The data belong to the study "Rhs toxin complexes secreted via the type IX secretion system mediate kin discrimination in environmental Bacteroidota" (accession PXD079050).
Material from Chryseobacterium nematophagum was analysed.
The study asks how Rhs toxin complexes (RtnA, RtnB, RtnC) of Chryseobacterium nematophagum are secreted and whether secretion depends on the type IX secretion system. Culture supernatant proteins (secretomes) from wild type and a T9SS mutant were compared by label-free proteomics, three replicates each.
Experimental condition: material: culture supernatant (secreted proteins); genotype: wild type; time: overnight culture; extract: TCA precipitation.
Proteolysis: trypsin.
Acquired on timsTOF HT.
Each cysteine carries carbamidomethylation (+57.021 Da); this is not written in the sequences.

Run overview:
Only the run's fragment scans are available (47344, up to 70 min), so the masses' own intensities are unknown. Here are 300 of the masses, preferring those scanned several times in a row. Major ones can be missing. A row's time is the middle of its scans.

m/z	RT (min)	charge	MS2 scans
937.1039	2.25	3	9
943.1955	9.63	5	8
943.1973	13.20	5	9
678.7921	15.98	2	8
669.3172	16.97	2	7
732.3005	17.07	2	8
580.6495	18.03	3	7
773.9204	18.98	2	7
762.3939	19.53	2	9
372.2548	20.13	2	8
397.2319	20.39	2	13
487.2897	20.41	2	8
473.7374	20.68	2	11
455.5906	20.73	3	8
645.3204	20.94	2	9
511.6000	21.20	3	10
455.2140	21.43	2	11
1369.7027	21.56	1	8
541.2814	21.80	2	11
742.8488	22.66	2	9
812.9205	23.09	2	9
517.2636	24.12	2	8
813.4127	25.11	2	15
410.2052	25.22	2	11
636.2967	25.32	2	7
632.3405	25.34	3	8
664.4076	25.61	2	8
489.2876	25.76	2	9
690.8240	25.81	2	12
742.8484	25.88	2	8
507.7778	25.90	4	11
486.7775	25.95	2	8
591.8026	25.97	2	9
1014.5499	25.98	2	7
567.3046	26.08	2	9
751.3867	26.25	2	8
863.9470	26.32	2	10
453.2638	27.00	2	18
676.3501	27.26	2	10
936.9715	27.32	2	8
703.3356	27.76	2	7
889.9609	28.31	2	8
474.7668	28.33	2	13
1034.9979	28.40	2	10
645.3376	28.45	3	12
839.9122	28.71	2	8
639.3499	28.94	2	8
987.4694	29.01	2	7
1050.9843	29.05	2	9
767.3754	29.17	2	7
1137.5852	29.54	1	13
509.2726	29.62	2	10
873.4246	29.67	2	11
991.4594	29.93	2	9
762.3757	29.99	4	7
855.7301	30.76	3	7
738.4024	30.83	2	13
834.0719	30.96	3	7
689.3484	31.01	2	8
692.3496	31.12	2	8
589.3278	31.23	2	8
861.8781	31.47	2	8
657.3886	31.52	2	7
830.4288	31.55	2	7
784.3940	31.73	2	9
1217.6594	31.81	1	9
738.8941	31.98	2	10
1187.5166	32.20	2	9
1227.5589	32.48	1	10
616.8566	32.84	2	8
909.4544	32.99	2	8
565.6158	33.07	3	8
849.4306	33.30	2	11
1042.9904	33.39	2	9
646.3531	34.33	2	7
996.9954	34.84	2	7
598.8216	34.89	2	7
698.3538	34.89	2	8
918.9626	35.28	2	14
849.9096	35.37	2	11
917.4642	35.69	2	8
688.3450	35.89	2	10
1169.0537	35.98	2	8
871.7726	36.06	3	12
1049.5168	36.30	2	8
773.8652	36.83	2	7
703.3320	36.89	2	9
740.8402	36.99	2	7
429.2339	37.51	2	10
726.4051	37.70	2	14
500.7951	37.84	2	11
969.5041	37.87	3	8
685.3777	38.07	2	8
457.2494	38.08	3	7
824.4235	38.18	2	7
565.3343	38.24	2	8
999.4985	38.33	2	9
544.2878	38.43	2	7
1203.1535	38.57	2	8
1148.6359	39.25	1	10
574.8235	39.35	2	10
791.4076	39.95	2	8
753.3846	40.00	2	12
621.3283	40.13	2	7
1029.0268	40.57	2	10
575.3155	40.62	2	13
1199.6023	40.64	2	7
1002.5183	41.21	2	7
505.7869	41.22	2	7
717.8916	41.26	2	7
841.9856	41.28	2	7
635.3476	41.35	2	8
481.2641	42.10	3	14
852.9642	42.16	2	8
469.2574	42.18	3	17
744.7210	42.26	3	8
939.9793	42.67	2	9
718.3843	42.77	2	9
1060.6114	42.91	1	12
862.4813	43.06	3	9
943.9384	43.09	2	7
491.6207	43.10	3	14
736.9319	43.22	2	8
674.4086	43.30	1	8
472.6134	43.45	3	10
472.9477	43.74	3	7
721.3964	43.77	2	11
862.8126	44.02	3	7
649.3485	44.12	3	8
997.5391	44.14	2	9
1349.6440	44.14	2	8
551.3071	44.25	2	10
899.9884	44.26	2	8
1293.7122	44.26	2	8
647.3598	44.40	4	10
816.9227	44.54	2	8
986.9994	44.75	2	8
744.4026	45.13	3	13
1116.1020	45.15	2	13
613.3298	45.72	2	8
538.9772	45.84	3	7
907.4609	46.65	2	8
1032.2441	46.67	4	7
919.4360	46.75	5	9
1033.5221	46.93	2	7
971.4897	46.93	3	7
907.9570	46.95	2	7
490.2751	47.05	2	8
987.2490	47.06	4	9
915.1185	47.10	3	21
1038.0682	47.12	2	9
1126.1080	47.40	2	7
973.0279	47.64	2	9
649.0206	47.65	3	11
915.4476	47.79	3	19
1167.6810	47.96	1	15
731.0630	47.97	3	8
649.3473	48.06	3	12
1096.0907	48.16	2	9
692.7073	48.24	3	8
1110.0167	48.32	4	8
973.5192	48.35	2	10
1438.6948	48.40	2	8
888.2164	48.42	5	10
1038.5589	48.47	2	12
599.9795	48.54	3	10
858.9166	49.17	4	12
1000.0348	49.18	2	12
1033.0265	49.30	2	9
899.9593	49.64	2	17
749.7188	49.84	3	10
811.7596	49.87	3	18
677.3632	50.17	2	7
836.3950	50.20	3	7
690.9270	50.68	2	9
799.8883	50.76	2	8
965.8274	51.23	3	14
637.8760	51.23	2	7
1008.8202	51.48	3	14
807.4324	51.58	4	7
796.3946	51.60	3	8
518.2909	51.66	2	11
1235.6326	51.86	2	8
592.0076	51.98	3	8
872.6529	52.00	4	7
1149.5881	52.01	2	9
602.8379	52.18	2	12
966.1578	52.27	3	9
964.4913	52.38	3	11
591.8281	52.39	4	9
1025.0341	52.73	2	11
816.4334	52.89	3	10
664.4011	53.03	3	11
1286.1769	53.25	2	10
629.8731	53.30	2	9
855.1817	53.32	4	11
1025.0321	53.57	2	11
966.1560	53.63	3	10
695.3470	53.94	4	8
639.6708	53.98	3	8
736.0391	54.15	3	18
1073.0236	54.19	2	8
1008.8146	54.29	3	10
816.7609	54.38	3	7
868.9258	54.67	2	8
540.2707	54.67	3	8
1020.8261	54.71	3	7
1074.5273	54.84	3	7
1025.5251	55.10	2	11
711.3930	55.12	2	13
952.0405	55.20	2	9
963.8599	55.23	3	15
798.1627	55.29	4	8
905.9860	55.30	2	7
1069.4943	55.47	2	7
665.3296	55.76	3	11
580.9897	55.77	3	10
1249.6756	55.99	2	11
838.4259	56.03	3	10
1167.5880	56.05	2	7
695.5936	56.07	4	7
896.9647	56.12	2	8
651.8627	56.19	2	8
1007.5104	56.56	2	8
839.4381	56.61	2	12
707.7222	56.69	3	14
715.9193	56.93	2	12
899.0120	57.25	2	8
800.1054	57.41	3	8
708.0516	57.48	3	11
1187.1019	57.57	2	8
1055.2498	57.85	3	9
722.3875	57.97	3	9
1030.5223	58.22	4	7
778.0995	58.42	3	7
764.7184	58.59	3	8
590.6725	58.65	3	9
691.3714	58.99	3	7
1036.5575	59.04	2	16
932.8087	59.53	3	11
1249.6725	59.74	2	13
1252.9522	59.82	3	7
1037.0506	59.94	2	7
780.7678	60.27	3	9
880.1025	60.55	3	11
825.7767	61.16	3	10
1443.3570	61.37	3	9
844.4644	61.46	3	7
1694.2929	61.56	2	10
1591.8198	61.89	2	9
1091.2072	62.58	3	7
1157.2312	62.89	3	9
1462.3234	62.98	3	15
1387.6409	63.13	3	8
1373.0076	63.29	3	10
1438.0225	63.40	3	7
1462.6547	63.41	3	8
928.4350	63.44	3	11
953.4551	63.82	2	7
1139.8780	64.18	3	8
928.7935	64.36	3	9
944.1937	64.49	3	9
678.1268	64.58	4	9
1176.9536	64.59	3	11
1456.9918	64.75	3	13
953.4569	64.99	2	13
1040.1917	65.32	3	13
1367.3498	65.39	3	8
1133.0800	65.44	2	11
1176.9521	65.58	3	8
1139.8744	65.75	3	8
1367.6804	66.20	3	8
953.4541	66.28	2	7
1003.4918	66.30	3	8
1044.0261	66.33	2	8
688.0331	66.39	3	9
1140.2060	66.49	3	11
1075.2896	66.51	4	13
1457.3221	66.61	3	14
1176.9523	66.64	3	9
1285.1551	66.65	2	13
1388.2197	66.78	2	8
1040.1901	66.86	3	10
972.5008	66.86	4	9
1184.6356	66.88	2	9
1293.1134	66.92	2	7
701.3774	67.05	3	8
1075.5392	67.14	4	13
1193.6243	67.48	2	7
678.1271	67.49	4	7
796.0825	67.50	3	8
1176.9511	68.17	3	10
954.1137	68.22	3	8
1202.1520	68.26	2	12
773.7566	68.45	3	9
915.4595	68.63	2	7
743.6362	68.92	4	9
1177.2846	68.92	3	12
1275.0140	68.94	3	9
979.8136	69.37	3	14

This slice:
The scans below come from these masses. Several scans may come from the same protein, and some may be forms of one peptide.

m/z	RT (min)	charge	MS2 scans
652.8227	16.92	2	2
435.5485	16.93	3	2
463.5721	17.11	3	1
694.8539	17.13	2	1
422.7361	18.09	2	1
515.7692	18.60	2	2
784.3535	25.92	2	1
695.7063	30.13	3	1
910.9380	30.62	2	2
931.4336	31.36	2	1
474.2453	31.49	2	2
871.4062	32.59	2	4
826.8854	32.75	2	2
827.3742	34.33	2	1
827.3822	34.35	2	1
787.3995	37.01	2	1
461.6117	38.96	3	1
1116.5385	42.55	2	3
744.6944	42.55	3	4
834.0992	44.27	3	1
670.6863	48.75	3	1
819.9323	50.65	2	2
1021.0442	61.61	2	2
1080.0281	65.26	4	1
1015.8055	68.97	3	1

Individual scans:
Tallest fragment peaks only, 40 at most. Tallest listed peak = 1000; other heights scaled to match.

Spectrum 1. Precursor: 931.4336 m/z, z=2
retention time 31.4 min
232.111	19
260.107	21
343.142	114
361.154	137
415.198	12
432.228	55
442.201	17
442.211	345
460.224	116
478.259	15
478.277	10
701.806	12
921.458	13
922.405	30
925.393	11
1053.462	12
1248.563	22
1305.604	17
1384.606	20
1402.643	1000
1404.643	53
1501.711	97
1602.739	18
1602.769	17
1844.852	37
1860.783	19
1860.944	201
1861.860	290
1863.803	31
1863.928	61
Labelled peaks: 478.259 [y4], 1248.563 [y11], 1305.604 [y12], 1402.643 [y13], 1501.711 [y14], 1602.769 [y15], 260.107 [b2], 361.154 [b3], 460.224 [b4], 1384.606 [b13], 343.142 [b3-18], 442.211 [b4-18], 921.458 [b9-18], 232.111 [a2], 432.228 [a4], 1861.860 [parent]
Assignment: CVTVPGPVENNGCPYAK, probability 90%

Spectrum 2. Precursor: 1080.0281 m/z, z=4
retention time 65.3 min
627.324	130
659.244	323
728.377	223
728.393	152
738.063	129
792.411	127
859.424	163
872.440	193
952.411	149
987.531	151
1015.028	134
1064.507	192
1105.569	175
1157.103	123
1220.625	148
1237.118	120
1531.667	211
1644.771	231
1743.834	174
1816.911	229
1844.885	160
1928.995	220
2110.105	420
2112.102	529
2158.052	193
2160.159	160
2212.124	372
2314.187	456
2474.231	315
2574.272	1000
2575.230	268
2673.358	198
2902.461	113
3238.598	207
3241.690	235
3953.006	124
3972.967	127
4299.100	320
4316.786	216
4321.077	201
Labelled peaks: 2212.124 [y20], 738.063 [y20^3+], 1157.103 [y21^2+], 1237.118 [y22^2+], 2574.272 [y23], 2673.358 [y24], 659.244 [b6], 952.411 [b9], 1531.667 [b14], 1644.771 [b15], 1743.834 [b16], 1844.885 [b17], 1928.995 [y35-17^2+], 3953.006 [y36-18]
Assignment: CDAPNTPPVLTSYDIVTCTTPFDLTALHTNSMPADVILR, probability 60%; alternatively something unlisted, probability 40%

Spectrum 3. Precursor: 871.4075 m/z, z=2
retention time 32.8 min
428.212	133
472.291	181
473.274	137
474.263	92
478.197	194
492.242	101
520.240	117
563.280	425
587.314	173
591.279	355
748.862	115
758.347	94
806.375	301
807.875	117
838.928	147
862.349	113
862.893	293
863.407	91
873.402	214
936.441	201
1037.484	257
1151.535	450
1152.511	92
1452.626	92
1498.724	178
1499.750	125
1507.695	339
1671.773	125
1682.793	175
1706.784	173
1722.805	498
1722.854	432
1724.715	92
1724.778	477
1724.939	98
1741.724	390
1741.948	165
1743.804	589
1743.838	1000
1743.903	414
Labelled peaks: 472.291 [y4], 587.314 [y5], 936.441 [y8], 1037.484 [y9], 1151.535 [y10], 1507.695 [y14], 478.197 [b5], 591.279 [b6], 806.375 [b8], 1452.626 [b14-18], 563.280 [a6], 862.893 [parent-17^2+]
Assignment: AYADGINTGEYN[+0.9840]TVPR, probability 85%; alternatively something unlisted, probability 15%

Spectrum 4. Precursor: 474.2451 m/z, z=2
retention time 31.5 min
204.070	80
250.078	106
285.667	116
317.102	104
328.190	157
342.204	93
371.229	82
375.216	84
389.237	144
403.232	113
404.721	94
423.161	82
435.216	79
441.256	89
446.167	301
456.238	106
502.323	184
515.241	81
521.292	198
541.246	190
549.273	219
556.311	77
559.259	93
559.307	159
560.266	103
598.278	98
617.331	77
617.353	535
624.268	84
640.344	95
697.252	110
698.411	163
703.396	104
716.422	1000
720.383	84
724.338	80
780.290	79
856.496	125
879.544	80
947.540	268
Labelled peaks: 389.237 [y3], 502.323 [y4], 617.353 [y5], 716.422 [y6], 446.167 [b4], 559.259 [b5], 371.229 [y3-18], 698.411 [y6-18], 541.246 [b5-18], 342.204 [int(DIL)]
Assignment: CAVDILEK, probability 99%

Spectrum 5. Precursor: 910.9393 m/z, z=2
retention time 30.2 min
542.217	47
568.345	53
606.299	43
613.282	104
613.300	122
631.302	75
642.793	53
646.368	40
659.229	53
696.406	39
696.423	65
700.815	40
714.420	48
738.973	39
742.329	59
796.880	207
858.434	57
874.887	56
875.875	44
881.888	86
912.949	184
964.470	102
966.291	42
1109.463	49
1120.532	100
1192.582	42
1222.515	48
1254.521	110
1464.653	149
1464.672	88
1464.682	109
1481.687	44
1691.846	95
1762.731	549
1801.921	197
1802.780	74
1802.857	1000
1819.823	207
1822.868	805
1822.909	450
Labelled peaks: 1254.521 [y11], 1464.653 [y13], 796.880 [y14^2+], 1691.846 [y15], 714.420 [b6], 696.406 [b6-18]
Assignment: EVKPIFSENSEDVDGR, probability 90%

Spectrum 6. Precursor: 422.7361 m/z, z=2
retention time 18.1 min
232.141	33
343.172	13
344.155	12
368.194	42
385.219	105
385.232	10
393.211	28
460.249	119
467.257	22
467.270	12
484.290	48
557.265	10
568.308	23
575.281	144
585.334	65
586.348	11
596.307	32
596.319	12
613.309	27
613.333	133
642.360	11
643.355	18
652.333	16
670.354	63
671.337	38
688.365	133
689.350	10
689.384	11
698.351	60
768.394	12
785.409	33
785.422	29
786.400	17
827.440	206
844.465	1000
Labelled peaks: 232.141 [y2], 460.249 [y4], 575.281 [y5], 688.365 [y6], 385.219 [b3], 484.290 [b4], 613.333 [b5], 670.354 [b6], 343.172 [y3-18], 344.155 [y3-17], 557.265 [y5-18], 671.337 [y6-17], 368.194 [b3-17], 596.307 [b5-17], 585.334 [a5], 642.360 [a6], 844.465 [parent]
Assignment: RIDVEGR, probability 99%

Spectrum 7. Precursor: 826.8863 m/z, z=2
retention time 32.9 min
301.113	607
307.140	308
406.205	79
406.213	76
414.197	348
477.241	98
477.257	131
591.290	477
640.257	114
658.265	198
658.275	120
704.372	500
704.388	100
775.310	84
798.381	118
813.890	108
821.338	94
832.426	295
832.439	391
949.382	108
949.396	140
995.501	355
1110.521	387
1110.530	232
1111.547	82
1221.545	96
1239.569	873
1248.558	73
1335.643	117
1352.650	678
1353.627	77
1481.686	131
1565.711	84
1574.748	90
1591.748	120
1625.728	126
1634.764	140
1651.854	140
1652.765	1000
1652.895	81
Labelled peaks: 307.140 [y2], 406.213 [y3], 477.241 [y4], 591.290 [y5], 704.372 [y6], 832.439 [y7], 995.501 [y8], 1110.521 [y9], 1239.569 [y10], 1352.650 [y11], 1481.686 [y12], 301.113 [b3], 414.197 [b4], 658.265 [b6], 821.338 [b7], 949.396 [b8], 1221.545 [y10-18], 1335.643 [y11-17], 640.257 [b6-18], 1652.765 [parent]
Assignment: NGEIEDYQLNAVCK, probability 99%

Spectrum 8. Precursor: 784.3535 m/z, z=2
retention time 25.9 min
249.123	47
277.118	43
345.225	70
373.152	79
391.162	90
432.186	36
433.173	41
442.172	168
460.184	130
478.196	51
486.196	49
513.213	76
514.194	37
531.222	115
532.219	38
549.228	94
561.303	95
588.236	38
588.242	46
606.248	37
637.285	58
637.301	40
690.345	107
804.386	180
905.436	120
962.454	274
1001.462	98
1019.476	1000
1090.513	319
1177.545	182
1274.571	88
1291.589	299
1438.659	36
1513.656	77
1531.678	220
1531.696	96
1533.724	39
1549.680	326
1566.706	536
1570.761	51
Labelled peaks: 345.225 [y3], 561.303 [y5], 690.345 [y6], 804.386 [y7], 905.436 [y8], 962.454 [y9], 1019.476 [y10], 1090.513 [y11], 1177.545 [y12], 1291.589 [y13], 1438.659 [y14], 277.118 [b2], 391.162 [b3], 478.196 [b4], 549.228 [b5], 606.248 [b6], 1001.462 [y10-18], 1274.571 [y13-17], 373.152 [b3-18], 460.184 [b4-18], 531.222 [b5-18], 588.242 [b6-18], 249.123 [a2]
Assignment: EFNSAGGTNETDGLR, probability 99%

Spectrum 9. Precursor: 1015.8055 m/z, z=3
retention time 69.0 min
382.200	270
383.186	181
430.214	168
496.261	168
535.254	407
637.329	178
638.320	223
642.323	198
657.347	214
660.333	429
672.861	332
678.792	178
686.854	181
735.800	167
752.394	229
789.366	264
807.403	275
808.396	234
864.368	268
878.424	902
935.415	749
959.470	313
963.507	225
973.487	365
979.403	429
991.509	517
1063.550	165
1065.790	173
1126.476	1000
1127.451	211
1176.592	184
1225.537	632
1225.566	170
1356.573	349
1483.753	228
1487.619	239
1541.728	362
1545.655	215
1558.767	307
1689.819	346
Labelled peaks: 535.254 [y4], 864.368 [y7], 979.403 [y8], 1126.476 [y9], 1225.537 [y10], 1356.573 [y11], 678.792 [y11^2+], 1487.619 [y12], 935.415 [y16^2+], 878.424 [b9], 991.509 [b10], 1176.592 [b12], 1558.767 [b16], 1689.819 [b17], 735.800 [y12-17^2+], 660.333 [b7-18], 789.366 [b8-18], 973.487 [b10-18], 1483.753 [b15-18], 1541.728 [b16-17]
Assignment: FATTASVEAIANPVEGMMVFDEEADCLK, probability 90%

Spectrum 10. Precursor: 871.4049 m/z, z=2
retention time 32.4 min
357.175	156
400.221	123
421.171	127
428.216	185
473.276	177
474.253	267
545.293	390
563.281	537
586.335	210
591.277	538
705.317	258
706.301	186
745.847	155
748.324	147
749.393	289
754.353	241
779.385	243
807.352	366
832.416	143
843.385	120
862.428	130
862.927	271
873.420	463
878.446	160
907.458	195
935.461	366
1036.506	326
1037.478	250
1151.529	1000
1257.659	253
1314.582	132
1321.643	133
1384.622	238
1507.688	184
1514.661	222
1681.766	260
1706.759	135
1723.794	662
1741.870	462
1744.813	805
The same precursor as scan 3 and at about the same time. A modification may sit on another residue here, which would move the fragments between the two sites. Shared peaks include that scan's b6, y10 and y14.
Labelled peaks: 586.335 [y5], 749.393 [y6], 878.446 [y7], 935.461 [y8], 1036.506 [y9], 1151.529 [y10], 1321.643 [y12], 1507.688 [y14], 754.353 [y14^2+], 421.171 [b4], 591.277 [b6], 706.301 [b7], 807.352 [b8], 745.847 [y14-17^2+], 563.281 [a6], 357.175 [int(ADGI)]
Assignment: AYADGIN[+0.9840]TGEYNTVPR, probability 98%

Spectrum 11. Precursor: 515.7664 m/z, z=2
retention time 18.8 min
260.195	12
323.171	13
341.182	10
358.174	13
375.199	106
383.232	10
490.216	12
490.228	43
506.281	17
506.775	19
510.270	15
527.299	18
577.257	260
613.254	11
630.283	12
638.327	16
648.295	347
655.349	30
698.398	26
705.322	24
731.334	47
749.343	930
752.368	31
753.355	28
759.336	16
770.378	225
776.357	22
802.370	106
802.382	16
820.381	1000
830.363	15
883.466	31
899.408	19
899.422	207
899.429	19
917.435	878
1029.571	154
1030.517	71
Labelled peaks: 375.199 [y3], 490.228 [y4], 577.257 [y5], 648.295 [y6], 749.343 [y7], 820.381 [y8], 917.435 [y9], 383.232 [b4], 358.174 [y3-17], 630.283 [y6-18], 731.334 [y7-18], 802.370 [y8-18], 899.422 [y9-18], 1030.517 [parent], 341.182 [int(PATA)]
Assignment: IPATASDAER, probability 99%

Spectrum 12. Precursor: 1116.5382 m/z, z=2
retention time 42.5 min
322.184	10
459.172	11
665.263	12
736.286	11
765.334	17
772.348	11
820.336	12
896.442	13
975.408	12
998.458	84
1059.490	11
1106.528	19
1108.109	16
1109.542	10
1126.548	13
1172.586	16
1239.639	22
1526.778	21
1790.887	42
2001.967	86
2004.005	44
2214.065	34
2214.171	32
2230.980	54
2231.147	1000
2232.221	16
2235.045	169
Labelled peaks: 322.184 [y2], 772.348 [y6], 998.458 [y8], 1126.548 [y9], 1239.639 [y10], 1526.778 [y13], 1790.887 [y15], 1106.528 [b11], 1109.542 [y9-17], 975.408 [b10-18]
Assignment: GTAPDYTMGVIKPESYEAFR, probability 90%

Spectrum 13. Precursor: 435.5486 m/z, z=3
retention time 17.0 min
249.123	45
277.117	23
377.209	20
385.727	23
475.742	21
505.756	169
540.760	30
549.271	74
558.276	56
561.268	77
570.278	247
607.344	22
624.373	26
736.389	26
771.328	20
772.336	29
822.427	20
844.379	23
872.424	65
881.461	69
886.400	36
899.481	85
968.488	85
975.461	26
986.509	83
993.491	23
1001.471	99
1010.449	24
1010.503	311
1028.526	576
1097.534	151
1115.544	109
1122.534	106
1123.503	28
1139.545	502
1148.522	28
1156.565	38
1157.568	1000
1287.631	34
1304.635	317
Labelled peaks: 385.727 [y6^2+], 899.481 [y7], 1028.526 [y8], 1157.568 [y9], 277.117 [b2], 624.373 [y5-17], 377.209 [y6-17^2+], 505.756 [y8-18^2+], 570.278 [y9-18^2+], 249.123 [a2], 1304.635 [parent]
Assignment: FEEEEGRRPR, probability 90%

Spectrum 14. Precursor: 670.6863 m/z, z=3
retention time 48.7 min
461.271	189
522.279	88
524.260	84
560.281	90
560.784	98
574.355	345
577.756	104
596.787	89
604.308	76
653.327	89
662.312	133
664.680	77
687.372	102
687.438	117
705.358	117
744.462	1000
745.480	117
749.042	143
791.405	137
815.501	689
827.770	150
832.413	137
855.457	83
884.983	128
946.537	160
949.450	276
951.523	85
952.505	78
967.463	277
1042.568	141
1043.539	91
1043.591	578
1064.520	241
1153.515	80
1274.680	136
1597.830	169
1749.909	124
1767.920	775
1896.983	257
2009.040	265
Labelled peaks: 461.271 [y4], 574.355 [y5], 687.438 [y6], 744.462 [y7], 815.501 [y8], 946.537 [y9], 1043.591 [y10], 1274.680 [y13], 1597.830 [y15], 1767.920 [y17], 1896.983 [y18], 967.463 [b9], 1064.520 [b10], 662.312 [b13^2+], 832.413 [b16^2+], 1749.909 [y17-18], 949.450 [b9-18], 664.680 [parent-18^3+], 524.260 [int(IWHS)]
Assignment: LEGIWHSGSPMAGIINLSK, probability 99%

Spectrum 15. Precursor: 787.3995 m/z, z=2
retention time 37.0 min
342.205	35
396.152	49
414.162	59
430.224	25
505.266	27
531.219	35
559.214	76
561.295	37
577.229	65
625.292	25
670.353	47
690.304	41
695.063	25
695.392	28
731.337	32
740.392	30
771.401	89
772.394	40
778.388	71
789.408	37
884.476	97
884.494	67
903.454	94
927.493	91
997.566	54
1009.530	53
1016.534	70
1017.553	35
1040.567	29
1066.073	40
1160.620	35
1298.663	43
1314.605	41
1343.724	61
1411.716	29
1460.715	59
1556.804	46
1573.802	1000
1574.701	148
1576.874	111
Labelled peaks: 670.353 [y6], 771.401 [y7], 884.476 [y8], 997.566 [y9], 1160.620 [y10], 414.162 [b5], 577.229 [b6], 690.304 [b7], 1314.605 [b13], 396.152 [b5-18], 559.214 [b6-18], 778.388 [parent-18^2+]
Assignment: [-17.0265]-QSGGTYLLTGHTDIK, probability 90%

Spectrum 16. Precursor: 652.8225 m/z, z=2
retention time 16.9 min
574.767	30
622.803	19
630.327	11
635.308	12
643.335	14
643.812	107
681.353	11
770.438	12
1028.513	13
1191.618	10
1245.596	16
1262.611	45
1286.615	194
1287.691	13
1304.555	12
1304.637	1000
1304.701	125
Labelled peaks: 770.438 [y6], 1028.513 [y8], 643.812 [parent-18^2+], 1304.637 [parent]
Assignment: FEEEEGRRPR, probability 60%; alternatively something unlisted, probability 40%

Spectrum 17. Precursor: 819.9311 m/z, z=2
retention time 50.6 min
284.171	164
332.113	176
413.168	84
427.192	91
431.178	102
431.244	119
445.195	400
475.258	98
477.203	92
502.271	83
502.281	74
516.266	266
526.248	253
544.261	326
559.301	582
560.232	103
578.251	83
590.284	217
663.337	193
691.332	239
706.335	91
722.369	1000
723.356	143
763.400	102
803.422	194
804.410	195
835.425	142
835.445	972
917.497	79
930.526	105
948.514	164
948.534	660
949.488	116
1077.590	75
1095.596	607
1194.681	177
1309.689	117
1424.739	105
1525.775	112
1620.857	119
Labelled peaks: 835.445 [y7], 804.410 [b8], 949.488 [b9-18]
Assignment: DPVPANIPYQQVAAR, probability 60%; alternatively something unlisted, probability 40%
Likely also present: LTNDVFLLYGAFHK/2 at m/z 819.44, with 284.171 [y2], 502.281 [y4], 559.301 [y5], 948.534 [y8], 1095.596 [y9], 1309.689 [y11]

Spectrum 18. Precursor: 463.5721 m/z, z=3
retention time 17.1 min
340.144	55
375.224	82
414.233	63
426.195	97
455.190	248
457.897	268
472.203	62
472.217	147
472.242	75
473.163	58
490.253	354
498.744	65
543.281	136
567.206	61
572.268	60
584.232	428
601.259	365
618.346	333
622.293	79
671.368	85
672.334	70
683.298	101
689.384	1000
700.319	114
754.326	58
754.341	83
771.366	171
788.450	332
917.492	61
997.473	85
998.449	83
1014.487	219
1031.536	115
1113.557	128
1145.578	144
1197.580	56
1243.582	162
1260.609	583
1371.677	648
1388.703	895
Labelled peaks: 375.224 [y3], 490.253 [y4], 618.346 [y5], 689.384 [y6], 788.450 [y7], 917.492 [y8], 1031.536 [y9], 1145.578 [y10], 1260.609 [y11], 472.217 [b4], 601.259 [b5], 700.319 [b6], 771.366 [b7], 1014.487 [b9], 1113.557 [b10], 472.242 [y4-18], 671.368 [y6-18], 1243.582 [y11-17], 622.293 [y11-17^2+], 455.190 [b4-17], 584.232 [b5-17], 683.298 [b6-17], 754.341 [b7-17], 498.744 [b9-18^2+], 672.334 [a6], 457.897 [parent-17^3+], 1388.703 [parent], 414.233 [int(VAKD)], 473.163 [int(DNNE)]
Assignment: KDNNEVAKDVEK, probability 99%

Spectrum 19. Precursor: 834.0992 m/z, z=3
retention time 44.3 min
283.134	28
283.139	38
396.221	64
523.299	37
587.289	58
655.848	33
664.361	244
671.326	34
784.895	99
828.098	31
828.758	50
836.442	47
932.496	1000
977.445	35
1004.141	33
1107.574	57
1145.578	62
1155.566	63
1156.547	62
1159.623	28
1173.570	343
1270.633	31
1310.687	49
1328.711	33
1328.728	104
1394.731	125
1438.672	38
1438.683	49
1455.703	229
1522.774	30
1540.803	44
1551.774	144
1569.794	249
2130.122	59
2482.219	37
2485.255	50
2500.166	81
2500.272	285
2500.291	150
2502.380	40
Labelled peaks: 932.496 [y8], 523.299 [y9^2+], 1159.623 [y10], 664.361 [y12^2+], 977.445 [b8], 1173.570 [b10], 587.289 [b10^2+], 1270.633 [b11], 1455.703 [b13], 784.895 [b14^2+], 1310.687 [y12-17], 655.848 [y12-17^2+], 1155.566 [b10-18], 1156.547 [b10-17], 1438.672 [b13-17], 1551.774 [b14-17], 1145.578 [a10], 828.098 [parent-18^3+], 2500.272 [parent], 283.139 [int(PAN)]
Assignment: QGWFNTKDPVPANIPYQQVAAR, probability 90%

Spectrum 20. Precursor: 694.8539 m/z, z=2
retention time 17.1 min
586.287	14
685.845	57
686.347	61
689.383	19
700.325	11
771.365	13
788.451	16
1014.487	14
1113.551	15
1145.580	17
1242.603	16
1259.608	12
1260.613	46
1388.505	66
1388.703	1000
The same neutral mass as scan 18, in a different charge state and at about the same time. Shared peaks include that scan's b6, b7, b9, b10, y6, y7, y10 and y11.
Labelled peaks: 689.383 [y6], 788.451 [y7], 1145.580 [y10], 1260.613 [y11], 700.325 [b6], 771.365 [b7], 1014.487 [b9], 1113.551 [b10], 1242.603 [b11], 685.845 [parent-18^2+], 686.347 [parent-17^2+], 1388.703 [parent]
Assignment: KDNNEVAKDVEK, probability 99%

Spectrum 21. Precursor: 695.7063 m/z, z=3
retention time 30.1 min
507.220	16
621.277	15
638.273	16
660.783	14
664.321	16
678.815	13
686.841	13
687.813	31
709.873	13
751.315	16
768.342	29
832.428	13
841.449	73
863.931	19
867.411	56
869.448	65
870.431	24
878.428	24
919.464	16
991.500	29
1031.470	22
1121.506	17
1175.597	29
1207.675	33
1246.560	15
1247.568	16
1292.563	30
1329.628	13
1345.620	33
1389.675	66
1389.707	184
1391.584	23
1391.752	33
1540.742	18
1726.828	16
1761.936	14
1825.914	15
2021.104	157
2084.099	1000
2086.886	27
Labelled peaks: 878.428 [y8], 991.500 [y9], 869.448 [b8], 1207.675 [b11], 1726.828 [b16], 863.931 [b16^2+], 1825.914 [b17], 841.449 [a8]
Assignment: ATIRPESNPKLDM[+15.9949]AADVIK, probability 90%

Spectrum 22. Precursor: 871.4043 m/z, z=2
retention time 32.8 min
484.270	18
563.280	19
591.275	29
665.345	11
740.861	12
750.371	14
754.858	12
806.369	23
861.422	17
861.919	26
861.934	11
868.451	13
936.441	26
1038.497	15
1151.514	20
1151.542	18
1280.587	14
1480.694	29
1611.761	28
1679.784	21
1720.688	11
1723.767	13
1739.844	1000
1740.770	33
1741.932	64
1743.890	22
The same precursor as scan 3 and at about the same time. The peaks in common include that scan's b6, b8, y8 and y10.
Labelled peaks: 750.371 [y6], 936.441 [y8], 1151.542 [y10], 591.275 [b6], 806.369 [b8], 861.422 [y7-18], 563.280 [a6]
Assignment: AYADGINTGEYN[+0.9840]TVPR, probability 55%; alternatively something unlisted, probability 45%

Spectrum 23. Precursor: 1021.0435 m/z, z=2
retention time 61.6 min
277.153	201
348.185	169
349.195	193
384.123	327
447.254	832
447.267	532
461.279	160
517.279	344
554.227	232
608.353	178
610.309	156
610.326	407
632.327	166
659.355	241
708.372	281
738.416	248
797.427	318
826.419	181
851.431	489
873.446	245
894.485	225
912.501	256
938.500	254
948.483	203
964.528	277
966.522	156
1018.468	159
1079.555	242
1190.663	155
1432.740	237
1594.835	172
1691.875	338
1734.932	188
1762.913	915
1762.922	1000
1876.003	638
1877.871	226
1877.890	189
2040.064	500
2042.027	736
Labelled peaks: 447.254 [y4], 610.326 [y5], 738.416 [y6], 1190.663 [y10], 277.153 [b2], 348.185 [b3], 461.279 [b4], 608.353 [b5], 851.431 [b7], 964.528 [b8], 1594.835 [b13], 1691.875 [b14], 1762.913 [b15], 1876.003 [b16], 938.500 [b16^2+], 708.372 [y12-18^2+], 873.446 [b15-17^2+], 1734.932 [a15], 517.279 [int(PQKY)]
Assignment: IYALFNEINPQKYPAIF, probability 99%

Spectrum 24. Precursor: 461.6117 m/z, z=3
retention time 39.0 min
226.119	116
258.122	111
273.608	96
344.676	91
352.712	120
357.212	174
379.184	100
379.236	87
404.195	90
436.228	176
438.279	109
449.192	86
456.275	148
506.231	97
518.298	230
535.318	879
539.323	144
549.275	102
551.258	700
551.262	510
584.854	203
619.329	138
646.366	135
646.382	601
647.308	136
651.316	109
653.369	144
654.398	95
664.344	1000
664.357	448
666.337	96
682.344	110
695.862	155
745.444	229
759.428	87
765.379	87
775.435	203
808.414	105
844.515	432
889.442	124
Labelled peaks: 646.382 [y5], 745.444 [y6], 844.515 [y7], 535.318 [y9^2+], 357.212 [y9^3+], 584.854 [y10^2+], 539.323 [b5], 682.344 [int(PQVVEE)]
Assignment: TLVPQVVEELKK, probability 90%

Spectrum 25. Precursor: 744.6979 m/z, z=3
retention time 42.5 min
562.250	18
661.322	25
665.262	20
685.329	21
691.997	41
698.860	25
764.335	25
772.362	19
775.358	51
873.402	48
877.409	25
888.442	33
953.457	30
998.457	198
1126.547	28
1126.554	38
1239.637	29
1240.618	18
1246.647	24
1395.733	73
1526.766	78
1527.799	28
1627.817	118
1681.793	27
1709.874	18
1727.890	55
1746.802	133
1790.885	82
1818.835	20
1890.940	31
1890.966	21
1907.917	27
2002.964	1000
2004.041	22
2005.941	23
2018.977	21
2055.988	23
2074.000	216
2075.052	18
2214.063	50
The same neutral mass as scan 12, in a different charge state and at about the same time. Recurring here: scan 12's y6, y8, y9, y10, y13 and y15.
Labelled peaks: 685.329 [y5], 772.362 [y6], 998.457 [y8], 1126.554 [y9], 1239.637 [y10], 1395.733 [y12], 1526.766 [y13], 1627.817 [y14], 1790.885 [y15], 953.457 [y16^2+], 2002.964 [y17], 2074.000 [y18], 2055.988 [y18-18], 665.262 [int(PDYTMG)]
Assignment: GTAPDYTMGVIKPESYEAFR, probability 99%

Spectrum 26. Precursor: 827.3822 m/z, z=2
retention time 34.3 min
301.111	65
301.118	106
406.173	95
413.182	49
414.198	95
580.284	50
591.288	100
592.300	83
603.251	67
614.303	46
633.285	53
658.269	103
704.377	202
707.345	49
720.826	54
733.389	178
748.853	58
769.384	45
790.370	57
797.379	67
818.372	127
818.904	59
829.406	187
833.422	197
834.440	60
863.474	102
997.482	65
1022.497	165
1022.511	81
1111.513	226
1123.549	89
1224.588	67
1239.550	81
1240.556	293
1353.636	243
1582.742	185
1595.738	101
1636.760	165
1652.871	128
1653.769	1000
Against scan 7, this peptide measures about 0.99 Da heavier. Shared peaks include that scan's b3, b4, b6, y5 and y6. Moved by the same mass: that scan's y7 to 833.422, y9 to 1111.513, y10 to 1240.556, y11 to 1353.636.
Labelled peaks: 591.288 [y5], 704.377 [y6], 833.422 [y7], 1111.513 [y9], 1240.556 [y10], 1353.636 [y11], 301.111 [b3], 414.198 [b4], 658.269 [b6], 818.372 [parent-18^2+]
Assignment: NGEIEDYQ[+0.9840]LNAVCK, probability 99%

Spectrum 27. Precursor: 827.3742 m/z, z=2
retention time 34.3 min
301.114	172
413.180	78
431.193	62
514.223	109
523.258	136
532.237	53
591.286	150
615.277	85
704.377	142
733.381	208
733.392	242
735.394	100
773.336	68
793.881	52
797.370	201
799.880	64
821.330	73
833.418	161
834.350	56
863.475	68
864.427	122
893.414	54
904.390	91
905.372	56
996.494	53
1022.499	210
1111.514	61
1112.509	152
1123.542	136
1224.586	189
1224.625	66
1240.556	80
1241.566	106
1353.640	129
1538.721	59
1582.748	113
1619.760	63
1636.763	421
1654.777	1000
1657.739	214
Same precursor as scan 26 and at about the same time. Recurring here: that scan's b3, y5, y6, y7, y9, y10 and y11.
Labelled peaks: 591.286 [y5], 704.377 [y6], 833.418 [y7], 996.494 [y8], 1111.514 [y9], 1240.556 [y10], 1353.640 [y11], 301.114 [b3], 821.330 [b7], 1241.566 [y10 M+1]
Assignment: NGEIEDYQ[+0.9840]LNAVCK, probability 99%

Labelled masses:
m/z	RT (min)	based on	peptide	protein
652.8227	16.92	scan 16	FEEEEGRRPR (uncertain)	methylmalonyl-CoA mutase (A0A3M7TDW9), if the peptide is right
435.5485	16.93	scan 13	FEEEEGRRPR	methylmalonyl-CoA mutase (A0A3M7TDW9)
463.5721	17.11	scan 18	KDNNEVAKDVEK	OmpA family protein (A0A3M7L6P6)
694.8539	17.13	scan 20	KDNNEVAKDVEK	OmpA family protein (A0A3M7L6P6)
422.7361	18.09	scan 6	RIDVEGR	OmpA family protein (A0A3M7L6P6)
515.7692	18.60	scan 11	IPATASDAER	OmpA family protein (A0A3M7L6P6)
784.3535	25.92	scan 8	EFNSAGGTNETDGLR	GEVED domain-containing protein (A0A3M7L7G9)
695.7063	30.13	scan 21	ATIRPESNPKLDM[+15.9949]AADVIK	OmpA family protein (A0A3M7L6P6)
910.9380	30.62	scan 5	EVKPIFSENSEDVDGR	Transketolase (A0A3M7LA41)
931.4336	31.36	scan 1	CVTVPGPVENNGCPYAK	OmpA family protein (A0A3M7L6P6)
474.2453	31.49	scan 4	CAVDILEK	methylmalonyl-CoA mutase (A0A3M7TDW9)
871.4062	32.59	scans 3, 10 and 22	AYADGIN[+0.9840]TGEYNTVPR	GEVED domain-containing protein (A0A3M7L7G9)
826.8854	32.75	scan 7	NGEIEDYQLNAVCK	GEVED domain-containing protein (A0A3M7L7G9)
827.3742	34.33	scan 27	NGEIEDYQ[+0.9840]LNAVCK	GEVED domain-containing protein (A0A3M7L7G9)
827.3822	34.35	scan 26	NGEIEDYQ[+0.9840]LNAVCK	GEVED domain-containing protein (A0A3M7L7G9)
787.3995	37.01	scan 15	[-17.0265]-QSGGTYLLTGHTDIK	OmpA family protein (A0A3M7L6P6)
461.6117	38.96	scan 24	TLVPQVVEELKK	methylmalonyl-CoA mutase (A0A3M7TDW9)
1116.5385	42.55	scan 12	GTAPDYTMGVIKPESYEAFR	GEVED domain-containing protein (A0A3M7L7G9)
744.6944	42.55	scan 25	GTAPDYTMGVIKPESYEAFR	GEVED domain-containing protein (A0A3M7L7G9)
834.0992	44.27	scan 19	QGWFNTKDPVPANIPYQQVAAR	OmpA family protein (A0A3M7L6P6)
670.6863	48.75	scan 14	LEGIWHSGSPMAGIINLSK	Transketolase (A0A3M7LA41)
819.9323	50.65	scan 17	DPVPANIPYQQVAAR (uncertain)	OmpA family protein (A0A3M7L6P6), if the peptide is right
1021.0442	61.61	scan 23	IYALFNEINPQKYPAIF	Transketolase (A0A3M7LA41)
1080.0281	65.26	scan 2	CDAPNTPPVLTSYDIVTCTTPFDLTALHTNSMPADVILR (uncertain)	GEVED domain-containing protein (A0A3M7L7G9), if the peptide is right
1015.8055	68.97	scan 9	FATTASVEAIANPVEGMMVFDEEADCLK	GEVED domain-containing protein (A0A3M7L7G9)

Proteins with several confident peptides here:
- Scans 1, 6, 11, 15, 18, 19, 20 and 21: 7 peptides of OmpA family protein (D1632_16265, A0A3M7L6P6). These scans cover residues 113-134, 216-222, 345-373, 385-418 and 461-470 of its 518 residues. Scan 17 may belong here too.
- Scans 3, 7, 8, 9, 10, 12, 25, 26 and 27: 5 peptides of GEVED domain-containing protein (D1632_14010, A0A3M7L7G9). These scans cover residues 1395-1424, 1428-1442, 1593-1612 and 1911-1938 of its 1961 residues. Scans 2 and 22 may belong here too.
- Scans 4, 13 and 24: 3 peptides of methylmalonyl-CoA mutase (D1631_04210, A0A3M7TDW9). These scans cover residues 571-580, 644-655 and 695-702 of its 705 residues. Scan 16 may belong here too.
- Scans 5, 14 and 23: 3 peptides of Transketolase (D1632_08460, A0A3M7LA41). These scans cover residues 464-479, 594-612 and 794-810 of its 810 residues.